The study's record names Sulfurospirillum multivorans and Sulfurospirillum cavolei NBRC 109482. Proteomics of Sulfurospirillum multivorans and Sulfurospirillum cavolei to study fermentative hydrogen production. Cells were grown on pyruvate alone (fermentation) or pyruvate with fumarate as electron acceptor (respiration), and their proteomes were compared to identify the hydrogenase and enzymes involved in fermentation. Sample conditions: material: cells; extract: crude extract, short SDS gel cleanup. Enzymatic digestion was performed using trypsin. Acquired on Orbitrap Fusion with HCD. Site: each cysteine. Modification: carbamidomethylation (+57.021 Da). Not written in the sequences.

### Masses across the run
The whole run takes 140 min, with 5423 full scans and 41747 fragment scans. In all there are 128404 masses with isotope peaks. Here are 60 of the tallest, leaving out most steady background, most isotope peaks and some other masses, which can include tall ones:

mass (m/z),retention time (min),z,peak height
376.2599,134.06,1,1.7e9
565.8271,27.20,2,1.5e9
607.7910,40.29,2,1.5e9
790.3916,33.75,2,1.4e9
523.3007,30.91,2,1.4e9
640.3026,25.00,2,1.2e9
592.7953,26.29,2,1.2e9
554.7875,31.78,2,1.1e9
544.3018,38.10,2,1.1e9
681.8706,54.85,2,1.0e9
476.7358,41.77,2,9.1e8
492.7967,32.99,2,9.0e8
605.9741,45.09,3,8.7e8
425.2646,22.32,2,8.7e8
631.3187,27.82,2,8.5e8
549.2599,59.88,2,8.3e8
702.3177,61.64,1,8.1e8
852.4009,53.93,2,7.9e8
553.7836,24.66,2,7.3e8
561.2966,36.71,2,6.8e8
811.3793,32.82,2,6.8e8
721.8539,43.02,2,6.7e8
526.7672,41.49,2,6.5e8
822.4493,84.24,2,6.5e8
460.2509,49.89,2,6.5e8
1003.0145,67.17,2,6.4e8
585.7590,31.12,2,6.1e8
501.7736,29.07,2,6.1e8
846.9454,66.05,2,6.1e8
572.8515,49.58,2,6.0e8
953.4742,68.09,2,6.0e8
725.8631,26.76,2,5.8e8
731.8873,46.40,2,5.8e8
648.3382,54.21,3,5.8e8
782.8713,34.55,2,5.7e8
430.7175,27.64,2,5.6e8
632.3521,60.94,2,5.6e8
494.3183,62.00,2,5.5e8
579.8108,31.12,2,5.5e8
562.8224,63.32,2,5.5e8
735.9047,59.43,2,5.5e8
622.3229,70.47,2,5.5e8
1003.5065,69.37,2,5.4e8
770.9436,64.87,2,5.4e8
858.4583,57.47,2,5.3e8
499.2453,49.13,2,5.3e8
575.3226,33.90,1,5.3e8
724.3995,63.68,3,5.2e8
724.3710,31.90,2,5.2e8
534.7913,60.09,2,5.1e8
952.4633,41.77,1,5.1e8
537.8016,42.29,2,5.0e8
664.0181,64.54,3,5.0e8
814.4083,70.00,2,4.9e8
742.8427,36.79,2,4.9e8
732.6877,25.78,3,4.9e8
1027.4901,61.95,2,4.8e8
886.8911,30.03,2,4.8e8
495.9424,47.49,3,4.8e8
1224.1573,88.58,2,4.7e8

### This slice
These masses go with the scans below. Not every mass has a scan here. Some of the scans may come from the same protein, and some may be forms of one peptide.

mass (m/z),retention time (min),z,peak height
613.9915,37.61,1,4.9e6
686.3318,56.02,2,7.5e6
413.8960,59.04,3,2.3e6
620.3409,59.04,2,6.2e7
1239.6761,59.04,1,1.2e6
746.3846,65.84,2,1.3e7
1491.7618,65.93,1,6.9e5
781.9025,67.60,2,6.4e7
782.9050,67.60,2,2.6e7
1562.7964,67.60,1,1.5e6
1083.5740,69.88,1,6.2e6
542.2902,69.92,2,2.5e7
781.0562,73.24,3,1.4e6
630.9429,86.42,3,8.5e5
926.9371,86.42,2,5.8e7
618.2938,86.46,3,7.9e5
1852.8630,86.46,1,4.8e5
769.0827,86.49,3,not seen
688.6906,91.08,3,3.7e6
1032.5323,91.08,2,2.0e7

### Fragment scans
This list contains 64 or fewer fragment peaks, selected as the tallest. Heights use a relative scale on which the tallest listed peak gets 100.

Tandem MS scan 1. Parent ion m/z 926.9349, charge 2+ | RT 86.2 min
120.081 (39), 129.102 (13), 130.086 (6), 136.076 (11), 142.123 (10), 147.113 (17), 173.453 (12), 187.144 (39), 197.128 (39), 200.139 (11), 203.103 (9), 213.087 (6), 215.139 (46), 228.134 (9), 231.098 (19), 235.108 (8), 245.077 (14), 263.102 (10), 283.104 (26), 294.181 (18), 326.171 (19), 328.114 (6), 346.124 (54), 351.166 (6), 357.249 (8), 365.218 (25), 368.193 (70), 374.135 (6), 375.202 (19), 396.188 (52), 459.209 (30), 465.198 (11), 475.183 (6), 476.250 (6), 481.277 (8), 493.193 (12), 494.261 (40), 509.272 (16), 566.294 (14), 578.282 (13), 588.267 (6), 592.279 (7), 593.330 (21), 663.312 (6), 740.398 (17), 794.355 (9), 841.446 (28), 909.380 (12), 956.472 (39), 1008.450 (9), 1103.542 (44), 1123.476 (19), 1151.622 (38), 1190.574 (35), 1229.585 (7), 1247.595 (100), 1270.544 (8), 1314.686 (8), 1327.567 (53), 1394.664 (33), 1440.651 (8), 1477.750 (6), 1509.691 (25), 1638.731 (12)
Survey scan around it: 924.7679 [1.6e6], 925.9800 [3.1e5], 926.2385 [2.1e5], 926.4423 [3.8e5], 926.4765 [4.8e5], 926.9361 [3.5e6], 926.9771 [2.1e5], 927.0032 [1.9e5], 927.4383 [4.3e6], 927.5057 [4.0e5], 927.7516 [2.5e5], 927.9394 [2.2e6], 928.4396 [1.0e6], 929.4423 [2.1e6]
Peptide: ITEDFGSFDTFVEAFK (confidence 99%)
Interpreted peaks:
- y11+, 1247.595
- internal TED, 346.124
- b2+, 215.139
- y9+, 1103.542
- y4+, 494.261
- a2+, 187.144
- F immonium, 120.081
- b2-H2O+, 197.128
- y8+, 956.472
- y10+, 1190.574
- y12+, 1394.664
- b4+, 459.209
- y7+, 841.446
- y3+, 365.218
- y13+, 1509.691
- y5+, 593.330
- internal TE, 231.098
- b3-H2O+, 326.171
- y2+, 294.181
- y1+, 147.113
- y6+, 740.398
- internal ED, 245.077
- y1-H2O+, 129.102
- y14+, 1638.731
- internal TEDF, 493.193
- internal DF, 263.102
- internal TE-CO, 203.103
- internal SF, 235.108
- y11-H2O+, 1229.585
- y1-NH3+, 130.086
- y4-H2O+, 476.250
- internal TE-H2O, 213.087
- internal TED-H2O, 328.114
- b5-H2O+, 588.267
Probably mixed in: NLFYYPVIAFSQYAR, 2+, precursor 926.48. Ions: b2+ 228.134, b3+ 375.202, y10+ 1151.622, y11+ 1314.686, y12+ 1477.750

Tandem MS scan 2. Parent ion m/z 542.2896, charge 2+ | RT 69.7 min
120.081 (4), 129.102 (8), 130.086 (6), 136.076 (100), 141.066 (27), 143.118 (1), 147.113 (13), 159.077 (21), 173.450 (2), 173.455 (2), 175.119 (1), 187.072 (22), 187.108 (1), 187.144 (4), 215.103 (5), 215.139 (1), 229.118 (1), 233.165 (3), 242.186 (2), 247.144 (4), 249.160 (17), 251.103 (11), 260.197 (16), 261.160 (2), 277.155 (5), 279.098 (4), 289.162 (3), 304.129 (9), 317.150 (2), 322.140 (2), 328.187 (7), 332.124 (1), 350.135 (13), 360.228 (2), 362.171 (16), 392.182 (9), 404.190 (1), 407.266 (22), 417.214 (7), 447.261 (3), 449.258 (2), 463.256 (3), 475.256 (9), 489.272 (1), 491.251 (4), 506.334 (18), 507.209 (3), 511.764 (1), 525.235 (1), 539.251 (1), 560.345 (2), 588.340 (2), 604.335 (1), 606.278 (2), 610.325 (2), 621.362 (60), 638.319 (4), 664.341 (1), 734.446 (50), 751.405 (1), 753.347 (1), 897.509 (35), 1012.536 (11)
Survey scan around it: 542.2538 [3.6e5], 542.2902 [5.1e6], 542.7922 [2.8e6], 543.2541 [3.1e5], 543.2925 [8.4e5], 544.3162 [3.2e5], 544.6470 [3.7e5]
Peptide: ADYLDVFLK (confidence 99%)
Interpreted peaks:
- Y immonium, 136.076
- y5+, 621.362
- y6+, 734.446
- y7+, 897.509
- b2+, 187.072
- y3+, 407.266
- a2+, 159.077
- y4+, 506.334
- internal YL-CO, 249.160
- internal DVF, 362.171
- y2+, 260.197
- y1+, 147.113
- b3+, 350.135
- internal DY-CO, 251.103
- y8+, 1012.536
- internal LDVF, 475.256
- internal DYL, 392.182
- y1-H2O+, 129.102
- internal LDV, 328.187
- y1-NH3+, 130.086
- internal YL, 277.155
- internal DV, 215.103
- internal DY, 279.098
- F immonium, 120.081
- internal YLDV, 491.251
- internal VF, 247.144
- internal FL-CO, 233.165
- internal DYLD, 507.209
- internal FL, 261.160
- y2-H2O+, 242.186
- y7++, 449.258
- internal VFL, 360.228
- a3+, 322.140
- b3-H2O+, 332.124
- internal DV-CO, 187.108
- internal LD, 229.118
- y5-NH3+, 604.335

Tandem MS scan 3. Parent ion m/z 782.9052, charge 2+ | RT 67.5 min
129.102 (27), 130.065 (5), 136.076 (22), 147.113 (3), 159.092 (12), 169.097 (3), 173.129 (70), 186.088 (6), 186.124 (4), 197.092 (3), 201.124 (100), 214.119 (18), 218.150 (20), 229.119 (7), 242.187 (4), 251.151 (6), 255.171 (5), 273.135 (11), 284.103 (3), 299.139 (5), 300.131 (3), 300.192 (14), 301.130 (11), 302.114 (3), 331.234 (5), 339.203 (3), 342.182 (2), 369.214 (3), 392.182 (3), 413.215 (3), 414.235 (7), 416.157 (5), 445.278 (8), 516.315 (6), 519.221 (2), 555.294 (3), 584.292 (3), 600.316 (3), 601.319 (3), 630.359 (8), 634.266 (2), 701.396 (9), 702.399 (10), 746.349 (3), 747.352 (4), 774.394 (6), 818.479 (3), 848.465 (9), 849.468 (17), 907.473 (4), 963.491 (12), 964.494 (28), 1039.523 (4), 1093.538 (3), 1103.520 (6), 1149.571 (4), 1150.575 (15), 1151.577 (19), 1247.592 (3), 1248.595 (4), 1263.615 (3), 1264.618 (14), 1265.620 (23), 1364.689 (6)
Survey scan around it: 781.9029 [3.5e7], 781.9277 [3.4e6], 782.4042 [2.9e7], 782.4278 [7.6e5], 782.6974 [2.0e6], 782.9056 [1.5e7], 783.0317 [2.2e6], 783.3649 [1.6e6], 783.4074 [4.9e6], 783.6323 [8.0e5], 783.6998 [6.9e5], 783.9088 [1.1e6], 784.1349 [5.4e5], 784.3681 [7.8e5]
Peptide: SLVNWDFANANLKA via the M+2 peak (confidence 99%)
Interpreted peaks:
- b2+, 201.124
- a2+, 173.129
- y9+ isotope, 964.494
- y11+ 2nd isotope, 1265.620
- y2+, 218.150
- y10+ 2nd isotope, 1151.577
- internal VN, 214.119
- y8+ isotope, 849.468
- y10+ isotope, 1150.575
- y11+ isotope, 1264.618
- b3+, 300.192
- y9+, 963.491
- W immonium, 159.092
- internal NW-CO, 273.135
- internal NW, 301.130
- y7+ isotope, 702.399
- y8+, 848.465
- y7+, 701.396
- y6+, 630.359
- y4+, 445.278
- b4+, 414.235
- y5+, 516.315
- internal AN, 186.088
- internal NWD, 416.157
- y3+, 331.234
- internal LK, 242.187
- y10+, 1149.571
- internal VN-CO, 186.124
- internal WD, 302.114
- b5+ isotope, 601.319
- internal NAN, 300.131
- y11+, 1263.615
- b5+, 600.316
- internal NANL, 413.215

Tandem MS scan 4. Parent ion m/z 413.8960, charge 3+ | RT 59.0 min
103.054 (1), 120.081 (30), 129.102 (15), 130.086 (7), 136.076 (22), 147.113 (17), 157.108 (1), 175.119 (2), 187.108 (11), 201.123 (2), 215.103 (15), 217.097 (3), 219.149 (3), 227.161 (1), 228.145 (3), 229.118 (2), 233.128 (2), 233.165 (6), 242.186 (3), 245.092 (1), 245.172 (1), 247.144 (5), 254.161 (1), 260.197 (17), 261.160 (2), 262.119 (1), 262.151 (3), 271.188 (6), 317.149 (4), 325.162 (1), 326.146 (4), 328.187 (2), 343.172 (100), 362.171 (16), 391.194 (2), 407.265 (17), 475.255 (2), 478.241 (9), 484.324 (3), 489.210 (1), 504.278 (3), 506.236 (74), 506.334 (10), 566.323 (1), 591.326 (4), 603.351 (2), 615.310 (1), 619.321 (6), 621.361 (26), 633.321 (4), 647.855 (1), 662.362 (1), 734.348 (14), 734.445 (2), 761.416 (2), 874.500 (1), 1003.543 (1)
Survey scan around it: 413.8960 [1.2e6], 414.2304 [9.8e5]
Against scan 2, this peptide measures about 156.10 Da heavier. Shared peaks include scan 2's y1+, y2+, y3+, y4+, y5+ and y6+. Moved by the same mass: that scan's b2+ to 343.172 (b3+ here), b3+ to 506.236 (b4+ here).
Peptide: RADYLDVFLK (confidence 99%)
Interpreted peaks:
- b3+, 343.172
- b4+, 506.236
- F immonium, 120.081
- y5+, 621.361
- Y immonium, 136.076
- y2+, 260.197
- y1+, 147.113
- y3+, 407.265
- internal DVF, 362.171
- internal DV, 215.103
- y1-H2O+, 129.102
- b6+, 734.348
- internal DV-CO, 187.108
- y4+, 506.334
- a4+, 478.241
- y1-NH3+, 130.086
- internal FL-CO, 233.165
- b5+, 619.321
- internal VF, 247.144
- a5+, 591.326
- b3-NH3+, 326.146
- internal VF-CO, 219.149
- y2-H2O+, 242.186
- b2+, 228.145
- internal LD, 229.118
- internal LD-CO, 201.123
- internal FL, 261.160
- y6+, 734.445
- y5-H2O+, 603.351
- internal LDVF, 475.255
- internal LDV, 328.187
- b3-H2O+, 325.162
- b4-NH3+, 489.210

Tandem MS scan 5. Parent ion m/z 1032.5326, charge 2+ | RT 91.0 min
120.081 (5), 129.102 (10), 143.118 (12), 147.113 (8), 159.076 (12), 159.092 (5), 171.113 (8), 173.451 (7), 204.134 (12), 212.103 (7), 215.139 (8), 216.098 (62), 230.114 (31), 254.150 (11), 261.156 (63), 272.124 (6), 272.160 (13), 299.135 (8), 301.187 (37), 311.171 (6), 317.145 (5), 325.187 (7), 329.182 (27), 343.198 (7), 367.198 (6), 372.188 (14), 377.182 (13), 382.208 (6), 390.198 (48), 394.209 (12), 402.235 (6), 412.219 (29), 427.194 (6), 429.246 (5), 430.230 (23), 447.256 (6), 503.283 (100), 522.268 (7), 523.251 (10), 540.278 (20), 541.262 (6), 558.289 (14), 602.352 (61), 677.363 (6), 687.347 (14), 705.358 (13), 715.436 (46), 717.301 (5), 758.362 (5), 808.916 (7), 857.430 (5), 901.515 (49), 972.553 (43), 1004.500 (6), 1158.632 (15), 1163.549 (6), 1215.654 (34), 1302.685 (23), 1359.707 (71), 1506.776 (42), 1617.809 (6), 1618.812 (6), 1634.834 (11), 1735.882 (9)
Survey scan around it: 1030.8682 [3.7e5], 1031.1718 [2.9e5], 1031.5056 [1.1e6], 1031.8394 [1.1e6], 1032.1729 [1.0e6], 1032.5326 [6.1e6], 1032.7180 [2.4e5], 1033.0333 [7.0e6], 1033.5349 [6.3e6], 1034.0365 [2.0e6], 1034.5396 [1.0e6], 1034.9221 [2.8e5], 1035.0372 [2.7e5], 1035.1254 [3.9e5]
Peptide: SAGLTQFGSGWAWLVLEGGK (confidence 99%)
Interpreted peaks:
- y5+, 503.283
- y13+, 1359.707
- y3+, 261.156
- b3+, 216.098
- y6+, 602.352
- y8+, 901.515
- y4+, 390.198
- y7+, 715.436
- y9+, 972.553
- y14+, 1506.776
- a4+, 301.187
- y11+, 1215.654
- internal TQ, 230.114
- b5-H2O+, 412.219
- b4+, 329.182
- y12+, 1302.685
- b5+, 430.230
- b6-H2O+, 540.278
- y10+, 1158.632
- b7-H2O+, 687.347
- y4-H2O+, 372.188
- b6+, 558.289
- b7+, 705.358
- internal TQF, 377.182
- internal GLT, 272.160
- b2+, 159.076
- y2+, 204.134
- internal GL-CO, 143.118
- internal GLT-H2O, 254.150
- y15+, 1634.834
- y1-H2O+, 129.102
- y16+, 1735.882
- internal GL, 171.113
- y1+, 147.113
- internal LT, 215.139
- internal TQ-H2O, 212.103
- y15-H2O++, 808.916
- internal LTQ, 343.198
- internal LTQ-H2O, 325.187
- y15-NH3+ isotope, 1618.812
- a5+, 402.235
- b4-H2O+, 311.171
- a7+, 677.363
- b12+, 1163.549
- y15-NH3+, 1617.809
- b6-NH3+, 541.262
- F immonium, 120.081
- W immonium, 159.092

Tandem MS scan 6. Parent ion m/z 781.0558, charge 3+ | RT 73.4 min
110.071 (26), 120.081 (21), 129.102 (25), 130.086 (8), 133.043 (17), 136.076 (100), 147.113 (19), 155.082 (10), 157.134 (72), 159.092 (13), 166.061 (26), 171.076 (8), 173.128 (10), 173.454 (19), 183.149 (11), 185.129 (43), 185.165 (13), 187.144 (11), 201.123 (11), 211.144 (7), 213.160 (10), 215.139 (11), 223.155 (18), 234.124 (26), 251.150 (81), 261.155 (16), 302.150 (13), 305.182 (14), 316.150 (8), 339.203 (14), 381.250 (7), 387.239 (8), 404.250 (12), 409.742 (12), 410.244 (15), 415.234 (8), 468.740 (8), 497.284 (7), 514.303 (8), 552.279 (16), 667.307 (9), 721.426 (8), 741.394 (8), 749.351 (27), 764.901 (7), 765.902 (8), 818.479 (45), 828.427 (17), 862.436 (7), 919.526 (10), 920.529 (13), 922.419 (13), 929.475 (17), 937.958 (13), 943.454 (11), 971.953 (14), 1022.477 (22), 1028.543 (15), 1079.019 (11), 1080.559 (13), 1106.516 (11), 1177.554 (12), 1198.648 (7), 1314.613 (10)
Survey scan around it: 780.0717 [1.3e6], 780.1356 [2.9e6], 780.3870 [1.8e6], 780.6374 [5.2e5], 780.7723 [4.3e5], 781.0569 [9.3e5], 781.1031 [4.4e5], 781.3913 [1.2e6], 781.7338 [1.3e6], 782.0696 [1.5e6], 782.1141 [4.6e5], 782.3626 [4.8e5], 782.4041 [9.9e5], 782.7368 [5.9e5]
Peptide: AILTVDVWEHAYYLDYQNK (confidence 99%)
Interpreted peaks:
- Y immonium, 136.076
- a2+, 157.134
- b2+, 185.129
- H immonium, 110.071
- y1-H2O+, 129.102
- y16++, 1022.477
- y1+, 147.113
- y2+, 261.155
- y4+, 552.279
- y15++, 971.953
- y14++, 922.419
- W immonium, 159.092
- y9+, 1177.554
- y17++, 1079.019
- y7+, 943.454
- y8+, 1106.516
- y10+, 1314.613
- y5+, 667.307
- y1-NH3+, 130.086
- internal TVD, 316.150
- b4-H2O+, 381.250
Probably mixed in: ASSDNVSAVGGSLGIVTGQYYGLK, 3+, precursor 781.73. Ions: y7+ 828.427, y8+ 929.475, y9+ 1028.543, y11+ 1198.648

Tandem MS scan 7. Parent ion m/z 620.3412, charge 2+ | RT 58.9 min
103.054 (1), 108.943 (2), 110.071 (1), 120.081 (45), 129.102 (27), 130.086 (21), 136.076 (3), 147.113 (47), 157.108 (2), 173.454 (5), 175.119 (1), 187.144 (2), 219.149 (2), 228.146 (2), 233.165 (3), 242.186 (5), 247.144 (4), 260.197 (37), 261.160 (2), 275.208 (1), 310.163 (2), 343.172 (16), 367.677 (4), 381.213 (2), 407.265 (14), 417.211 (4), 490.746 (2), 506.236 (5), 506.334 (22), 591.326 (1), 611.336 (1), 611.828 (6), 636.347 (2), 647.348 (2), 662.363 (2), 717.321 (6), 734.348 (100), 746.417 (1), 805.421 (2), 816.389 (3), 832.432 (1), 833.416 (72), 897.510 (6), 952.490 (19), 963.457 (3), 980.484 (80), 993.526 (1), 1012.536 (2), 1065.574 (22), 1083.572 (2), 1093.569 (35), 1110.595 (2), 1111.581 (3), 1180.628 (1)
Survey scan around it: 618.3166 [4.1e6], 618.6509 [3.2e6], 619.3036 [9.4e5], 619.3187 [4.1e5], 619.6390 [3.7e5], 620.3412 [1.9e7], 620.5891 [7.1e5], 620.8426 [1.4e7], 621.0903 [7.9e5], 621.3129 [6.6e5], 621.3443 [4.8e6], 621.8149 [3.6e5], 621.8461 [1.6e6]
Same neutral mass as scan 4, at another charge and at about the same time. Recurring here: scan 4's b2+, b3+, b4+, b6+, y1+, y2+, y3+ and y4+.
Peptide: RADYLDVFLK (confidence 99%)
Interpreted peaks:
- b6+, 734.348
- b8+, 980.484
- b7+, 833.416
- y1+, 147.113
- F immonium, 120.081
- y2+, 260.197
- b9+, 1093.569
- y1-H2O+, 129.102
- y4+, 506.334
- a9+, 1065.574
- y1-NH3+, 130.086
- a8+, 952.490
- b3+, 343.172
- y3+, 407.265
- y7+, 897.510
- p-NH3++, 611.828
- b6-NH3+, 717.321
- y2-H2O+, 242.186
- b4+, 506.236
- b7++, 417.211
- b6++, 367.677
- internal VF, 247.144
- internal FL-CO, 233.165
- b8-NH3+, 963.457
- b7-NH3+, 816.389
- Y immonium, 136.076
- a7+, 805.421
- internal VF-CO, 219.149
- b2+, 228.146
- internal FL, 261.160
- b5++, 310.163
- y9+, 1083.572
- b8++, 490.746
- y8+, 1012.536
- p-H2O++, 611.336

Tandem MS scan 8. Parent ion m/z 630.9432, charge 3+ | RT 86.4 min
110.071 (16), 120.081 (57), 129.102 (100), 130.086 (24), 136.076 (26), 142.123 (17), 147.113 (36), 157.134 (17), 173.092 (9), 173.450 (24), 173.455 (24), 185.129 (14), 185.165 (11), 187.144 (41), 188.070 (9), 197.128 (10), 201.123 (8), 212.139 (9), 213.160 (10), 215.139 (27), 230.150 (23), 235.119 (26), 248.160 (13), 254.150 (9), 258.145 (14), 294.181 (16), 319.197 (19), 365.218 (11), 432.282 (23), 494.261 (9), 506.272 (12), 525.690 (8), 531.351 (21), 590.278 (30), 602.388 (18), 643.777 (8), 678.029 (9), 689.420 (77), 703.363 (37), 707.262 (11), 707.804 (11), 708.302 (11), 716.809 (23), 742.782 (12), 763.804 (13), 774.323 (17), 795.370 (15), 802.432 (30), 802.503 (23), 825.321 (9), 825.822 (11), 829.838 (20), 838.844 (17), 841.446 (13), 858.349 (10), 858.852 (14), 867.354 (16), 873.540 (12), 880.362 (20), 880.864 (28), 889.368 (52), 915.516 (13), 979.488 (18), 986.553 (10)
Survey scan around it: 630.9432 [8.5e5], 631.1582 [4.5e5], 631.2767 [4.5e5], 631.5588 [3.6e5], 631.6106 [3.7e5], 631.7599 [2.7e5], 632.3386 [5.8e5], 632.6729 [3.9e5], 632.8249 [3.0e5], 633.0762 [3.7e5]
Against scan 1, the neutral mass is about 37.95 Da heavier. Recurring here: that scan's b2+, y1+, y2+, y3+, y4+ and y7+.
Peptide: ITEDFGSFDTFVEAFK plus a calcium ion in place of two protons (+37.947 Da), site not determined (confidence 90%)
Interpreted peaks:
- y1-H2O+, 129.102
- F immonium, 120.081
- y15++, 889.368
- a2+, 187.144
- y1+, 147.113
- y15-H2O++ isotope, 880.864
- b2+, 215.139
- y1-NH3+, 130.086
- y12++, 716.809
- y15-H2O++, 880.362
- y14-H2O++, 829.838
- y13++, 774.323
- y14++, 838.844
- y2+, 294.181
- y7+, 841.446
- y12-NH3++, 708.302
- y12-H2O++, 707.804
- y3+, 365.218
- b2-H2O+, 197.128
- y4+, 494.261

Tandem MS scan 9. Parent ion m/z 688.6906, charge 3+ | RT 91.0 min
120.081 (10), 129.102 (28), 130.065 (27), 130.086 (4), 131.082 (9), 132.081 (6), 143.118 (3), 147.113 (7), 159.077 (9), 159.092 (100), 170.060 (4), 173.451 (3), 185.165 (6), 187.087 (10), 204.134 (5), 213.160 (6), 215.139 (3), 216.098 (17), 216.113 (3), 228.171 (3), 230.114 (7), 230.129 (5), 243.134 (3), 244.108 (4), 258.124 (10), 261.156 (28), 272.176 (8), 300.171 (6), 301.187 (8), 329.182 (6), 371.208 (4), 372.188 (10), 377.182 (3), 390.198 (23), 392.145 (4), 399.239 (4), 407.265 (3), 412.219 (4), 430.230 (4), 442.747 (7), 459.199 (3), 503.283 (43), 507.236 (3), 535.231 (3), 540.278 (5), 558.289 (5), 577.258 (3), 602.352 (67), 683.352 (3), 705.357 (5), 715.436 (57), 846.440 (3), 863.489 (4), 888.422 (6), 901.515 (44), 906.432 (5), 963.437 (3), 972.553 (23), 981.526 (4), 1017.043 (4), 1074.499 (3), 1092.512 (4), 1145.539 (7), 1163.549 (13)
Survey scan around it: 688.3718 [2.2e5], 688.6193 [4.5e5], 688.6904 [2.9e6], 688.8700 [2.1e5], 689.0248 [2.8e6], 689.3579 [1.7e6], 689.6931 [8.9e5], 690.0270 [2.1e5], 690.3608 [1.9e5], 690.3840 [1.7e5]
The same neutral mass as scan 5, in a different charge state and at about the same time. Recurring here: scan 5's y2+, y3+, y4+, y5+, y6+, y7+, y8+ and y9+.
Peptide: SAGLTQFGSGWAWLVLEGGK (confidence 99%)
Interpreted peaks:
- W immonium, 159.092
- y6+, 602.352
- y7+, 715.436
- y8+, 901.515
- y5+, 503.283
- y3+, 261.156
- y1-H2O+, 129.102
- y4+, 390.198
- y9+, 972.553
- b3+, 216.098
- b12+, 1163.549
- F immonium, 120.081
- internal WA, 258.124
- y4-H2O+, 372.188
- y3++, 131.082
- b2+, 159.077
- internal WL-CO, 272.176
- a4+, 301.187
- b12-H2O+, 1145.539
- y8-NH3++, 442.747
- internal TQ, 230.114
- y1+, 147.113
- internal WL, 300.171
- b10-H2O+, 888.422
- internal LV, 213.160
- b4+, 329.182
- internal LV-CO, 185.165
- y2+, 204.134
- b6-H2O+, 540.278
- b10+, 906.432
- b6+, 558.289
- internal WA-CO, 230.129
- b7+, 705.357
- internal WLV, 399.239
- internal GW, 244.108
- b5-H2O+, 412.219
- b5+, 430.230
- y1-NH3+, 130.086
- b11+, 1092.512
- internal AWL, 371.208
- internal LE, 243.134
- internal GW-CO, 216.113
- b11-H2O+, 1074.499
- internal TQF, 377.182
- internal LT, 215.139

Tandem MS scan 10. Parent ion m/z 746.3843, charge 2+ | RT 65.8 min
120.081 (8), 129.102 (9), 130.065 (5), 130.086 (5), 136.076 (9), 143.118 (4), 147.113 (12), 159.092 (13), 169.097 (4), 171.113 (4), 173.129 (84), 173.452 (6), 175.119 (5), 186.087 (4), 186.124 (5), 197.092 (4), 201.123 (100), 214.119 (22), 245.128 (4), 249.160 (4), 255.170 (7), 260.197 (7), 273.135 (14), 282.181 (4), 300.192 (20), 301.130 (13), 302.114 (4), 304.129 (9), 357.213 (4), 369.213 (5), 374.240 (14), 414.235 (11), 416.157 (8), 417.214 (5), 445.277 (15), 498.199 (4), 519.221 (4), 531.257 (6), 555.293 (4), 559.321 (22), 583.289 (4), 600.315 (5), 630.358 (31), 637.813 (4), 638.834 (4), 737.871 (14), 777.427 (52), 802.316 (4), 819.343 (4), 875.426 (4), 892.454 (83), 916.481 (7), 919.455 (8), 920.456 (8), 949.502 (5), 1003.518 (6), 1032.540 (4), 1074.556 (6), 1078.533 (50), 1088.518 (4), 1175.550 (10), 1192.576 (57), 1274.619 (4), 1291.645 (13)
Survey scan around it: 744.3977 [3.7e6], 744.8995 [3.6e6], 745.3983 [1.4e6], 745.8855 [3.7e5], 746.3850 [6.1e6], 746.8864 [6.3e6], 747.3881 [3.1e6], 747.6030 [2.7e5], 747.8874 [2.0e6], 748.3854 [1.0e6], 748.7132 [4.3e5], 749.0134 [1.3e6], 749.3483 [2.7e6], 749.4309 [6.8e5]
Peptide: SLVNWDFANANLK (confidence 99%)
Interpreted peaks:
- b2+, 201.123
- a2+, 173.129
- y8+, 892.454
- y10+, 1192.576
- y7+, 777.427
- y9+, 1078.533
- y6+, 630.358
- y5+, 559.321
- internal VN, 214.119
- b3+, 300.192
- y4+, 445.277
- internal NW-CO, 273.135
- y3+, 374.240
- p-NH3++, 737.871
- W immonium, 159.092
- y11+, 1291.645
- internal NW, 301.130
- y1+, 147.113
- b4+, 414.235
- y10-NH3+, 1175.550
- y1-H2O+, 129.102
- internal NWD, 416.157
- F immonium, 120.081
- y2+, 260.197
- y9-NH3++, 531.257
- b5+, 600.315
- y1-NH3+, 130.086
- internal VN-CO, 186.124
- b5-NH3+, 583.289
- y3-NH3+, 357.213
- internal AN, 186.087
- y8-NH3+, 875.426
- y11-NH3+, 1274.619
- y11-NH3++, 637.813
- internal WD, 302.114
- b3-H2O+, 282.181

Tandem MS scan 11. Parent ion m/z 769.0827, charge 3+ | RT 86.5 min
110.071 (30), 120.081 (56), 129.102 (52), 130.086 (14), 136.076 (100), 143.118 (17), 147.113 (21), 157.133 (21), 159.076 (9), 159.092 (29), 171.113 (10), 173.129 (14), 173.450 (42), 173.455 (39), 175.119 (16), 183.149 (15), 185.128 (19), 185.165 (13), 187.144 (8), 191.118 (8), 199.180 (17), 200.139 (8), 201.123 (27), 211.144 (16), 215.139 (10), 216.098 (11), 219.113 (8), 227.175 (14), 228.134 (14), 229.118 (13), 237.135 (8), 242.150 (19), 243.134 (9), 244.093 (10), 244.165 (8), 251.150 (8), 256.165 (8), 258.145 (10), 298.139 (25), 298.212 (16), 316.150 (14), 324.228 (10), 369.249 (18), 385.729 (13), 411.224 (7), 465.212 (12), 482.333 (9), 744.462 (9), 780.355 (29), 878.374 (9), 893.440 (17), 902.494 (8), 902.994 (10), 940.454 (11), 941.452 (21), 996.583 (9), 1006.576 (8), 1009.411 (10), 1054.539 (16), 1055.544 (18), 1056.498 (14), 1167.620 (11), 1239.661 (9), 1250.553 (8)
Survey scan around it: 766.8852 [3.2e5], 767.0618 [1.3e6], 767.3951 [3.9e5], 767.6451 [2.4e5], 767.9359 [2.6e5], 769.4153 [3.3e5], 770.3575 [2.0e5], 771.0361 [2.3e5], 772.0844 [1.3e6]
Compared with scan 5, this peptide measures about 241.18 Da heavier. Recurring here: that scan's b2+, b3+ and y1+. Moved by the same mass: that scan's y5+ to 744.462 (y7+ here).
Peptide: SAGLTQFGSGWAWLVLEGGKLK (confidence 60%) / none of these (confidence 40%)
Interpreted peaks:
- F immonium, 120.081
- y1-H2O+, 129.102
- W immonium, 159.092
- y1+, 147.113
- y1-NH3+, 130.086
- b3+, 216.098
- y7+, 744.462
- b2+, 159.076

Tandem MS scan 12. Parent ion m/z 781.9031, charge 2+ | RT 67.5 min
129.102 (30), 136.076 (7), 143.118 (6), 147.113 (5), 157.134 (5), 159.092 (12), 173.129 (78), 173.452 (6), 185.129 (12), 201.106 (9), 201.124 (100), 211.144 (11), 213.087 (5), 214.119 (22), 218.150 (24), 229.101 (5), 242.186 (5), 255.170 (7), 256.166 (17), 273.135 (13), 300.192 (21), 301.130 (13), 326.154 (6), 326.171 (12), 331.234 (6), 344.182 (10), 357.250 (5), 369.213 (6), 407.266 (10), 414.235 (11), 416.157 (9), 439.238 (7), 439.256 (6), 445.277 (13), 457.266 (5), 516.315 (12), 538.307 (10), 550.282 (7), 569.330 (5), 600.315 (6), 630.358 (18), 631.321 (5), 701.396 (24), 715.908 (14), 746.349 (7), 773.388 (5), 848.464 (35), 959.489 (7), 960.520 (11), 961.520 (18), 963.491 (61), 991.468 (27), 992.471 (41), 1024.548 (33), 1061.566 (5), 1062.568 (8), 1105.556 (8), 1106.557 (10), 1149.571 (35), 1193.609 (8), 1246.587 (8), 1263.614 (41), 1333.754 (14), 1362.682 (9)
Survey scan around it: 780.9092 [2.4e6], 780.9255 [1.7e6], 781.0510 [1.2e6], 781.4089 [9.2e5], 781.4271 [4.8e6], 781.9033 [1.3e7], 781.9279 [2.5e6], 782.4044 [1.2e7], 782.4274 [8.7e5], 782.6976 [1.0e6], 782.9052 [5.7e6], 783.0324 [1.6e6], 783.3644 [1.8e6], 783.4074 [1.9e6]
Compared with scan 10, the neutral mass is about 71.04 Da heavier. Shared peaks include that scan's b2+, b3+, b4+ and b5+. Shifted by that mass: that scan's y1+ to 218.150 (y2+ here), y2+ to 331.234 (y3+ here), y3+ to 445.277 (y4+ here), y4+ to 516.315 (y5+ here), y5+ to 630.358 (y6+ here).
Peptide: SLVNWDFANANLKA (confidence 99%)
Interpreted peaks:
- b2+, 201.124
- a2+, 173.129
- y9+, 963.491
- y11+, 1263.614
- y8+, 848.464
- y10+, 1149.571
- y7+, 701.396
- y2+, 218.150
- internal VN, 214.119
- b3+, 300.192
- y6+, 630.358
- y4+, 445.277
- internal NW, 301.130
- internal NW-CO, 273.135
- W immonium, 159.092
- y5+, 516.315
- b4+, 414.235
- y12+, 1362.682
- internal NWD, 416.157
- y11-NH3+, 1246.587
- b5+, 600.315
- y3+, 331.234
- p-NH3++, 773.388
- internal LK, 242.186

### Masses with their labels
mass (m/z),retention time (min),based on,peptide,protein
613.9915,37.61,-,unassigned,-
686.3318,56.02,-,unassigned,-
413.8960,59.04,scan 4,RADYLDVFLK,sodB
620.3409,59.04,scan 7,RADYLDVFLK,sodB
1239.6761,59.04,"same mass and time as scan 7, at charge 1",RADYLDVFLK,sodB
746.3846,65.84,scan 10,SLVNWDFANANLK,sodB
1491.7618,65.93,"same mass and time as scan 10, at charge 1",SLVNWDFANANLK,sodB
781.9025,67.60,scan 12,SLVNWDFANANLKA,sodB
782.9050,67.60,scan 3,SLVNWDFANANLKA via the M+2 peak,sodB
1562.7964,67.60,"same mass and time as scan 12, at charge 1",SLVNWDFANANLKA,sodB
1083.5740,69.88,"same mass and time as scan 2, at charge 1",ADYLDVFLK,sodB
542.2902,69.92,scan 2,ADYLDVFLK,sodB
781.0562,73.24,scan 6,AILTVDVWEHAYYLDYQNK,sodB
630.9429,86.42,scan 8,"ITEDFGSFDTFVEAFK and a calcium ion in place of two protons (+37.947 Da), position not fixed by the fragments",sodB
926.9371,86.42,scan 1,ITEDFGSFDTFVEAFK,sodB
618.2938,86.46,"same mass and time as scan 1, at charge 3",ITEDFGSFDTFVEAFK,sodB
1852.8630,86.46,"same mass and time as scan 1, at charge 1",ITEDFGSFDTFVEAFK,sodB
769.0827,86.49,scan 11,SAGLTQFGSGWAWLVLEGGKLK (uncertain),"sodB, if the peptide is right"
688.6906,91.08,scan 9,SAGLTQFGSGWAWLVLEGGK,sodB
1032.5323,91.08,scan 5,SAGLTQFGSGWAWLVLEGGK,sodB

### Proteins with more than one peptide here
- Scans 1, 2, 3, 4, 5, 6, 7, 8, 9, 10 and 12: 7 peptides of Superoxide dismutase (sodB, A0AA86AJV3). These scans cover residues 102-137 and 156-198 of its 198 residues. Scan 11 may belong here too.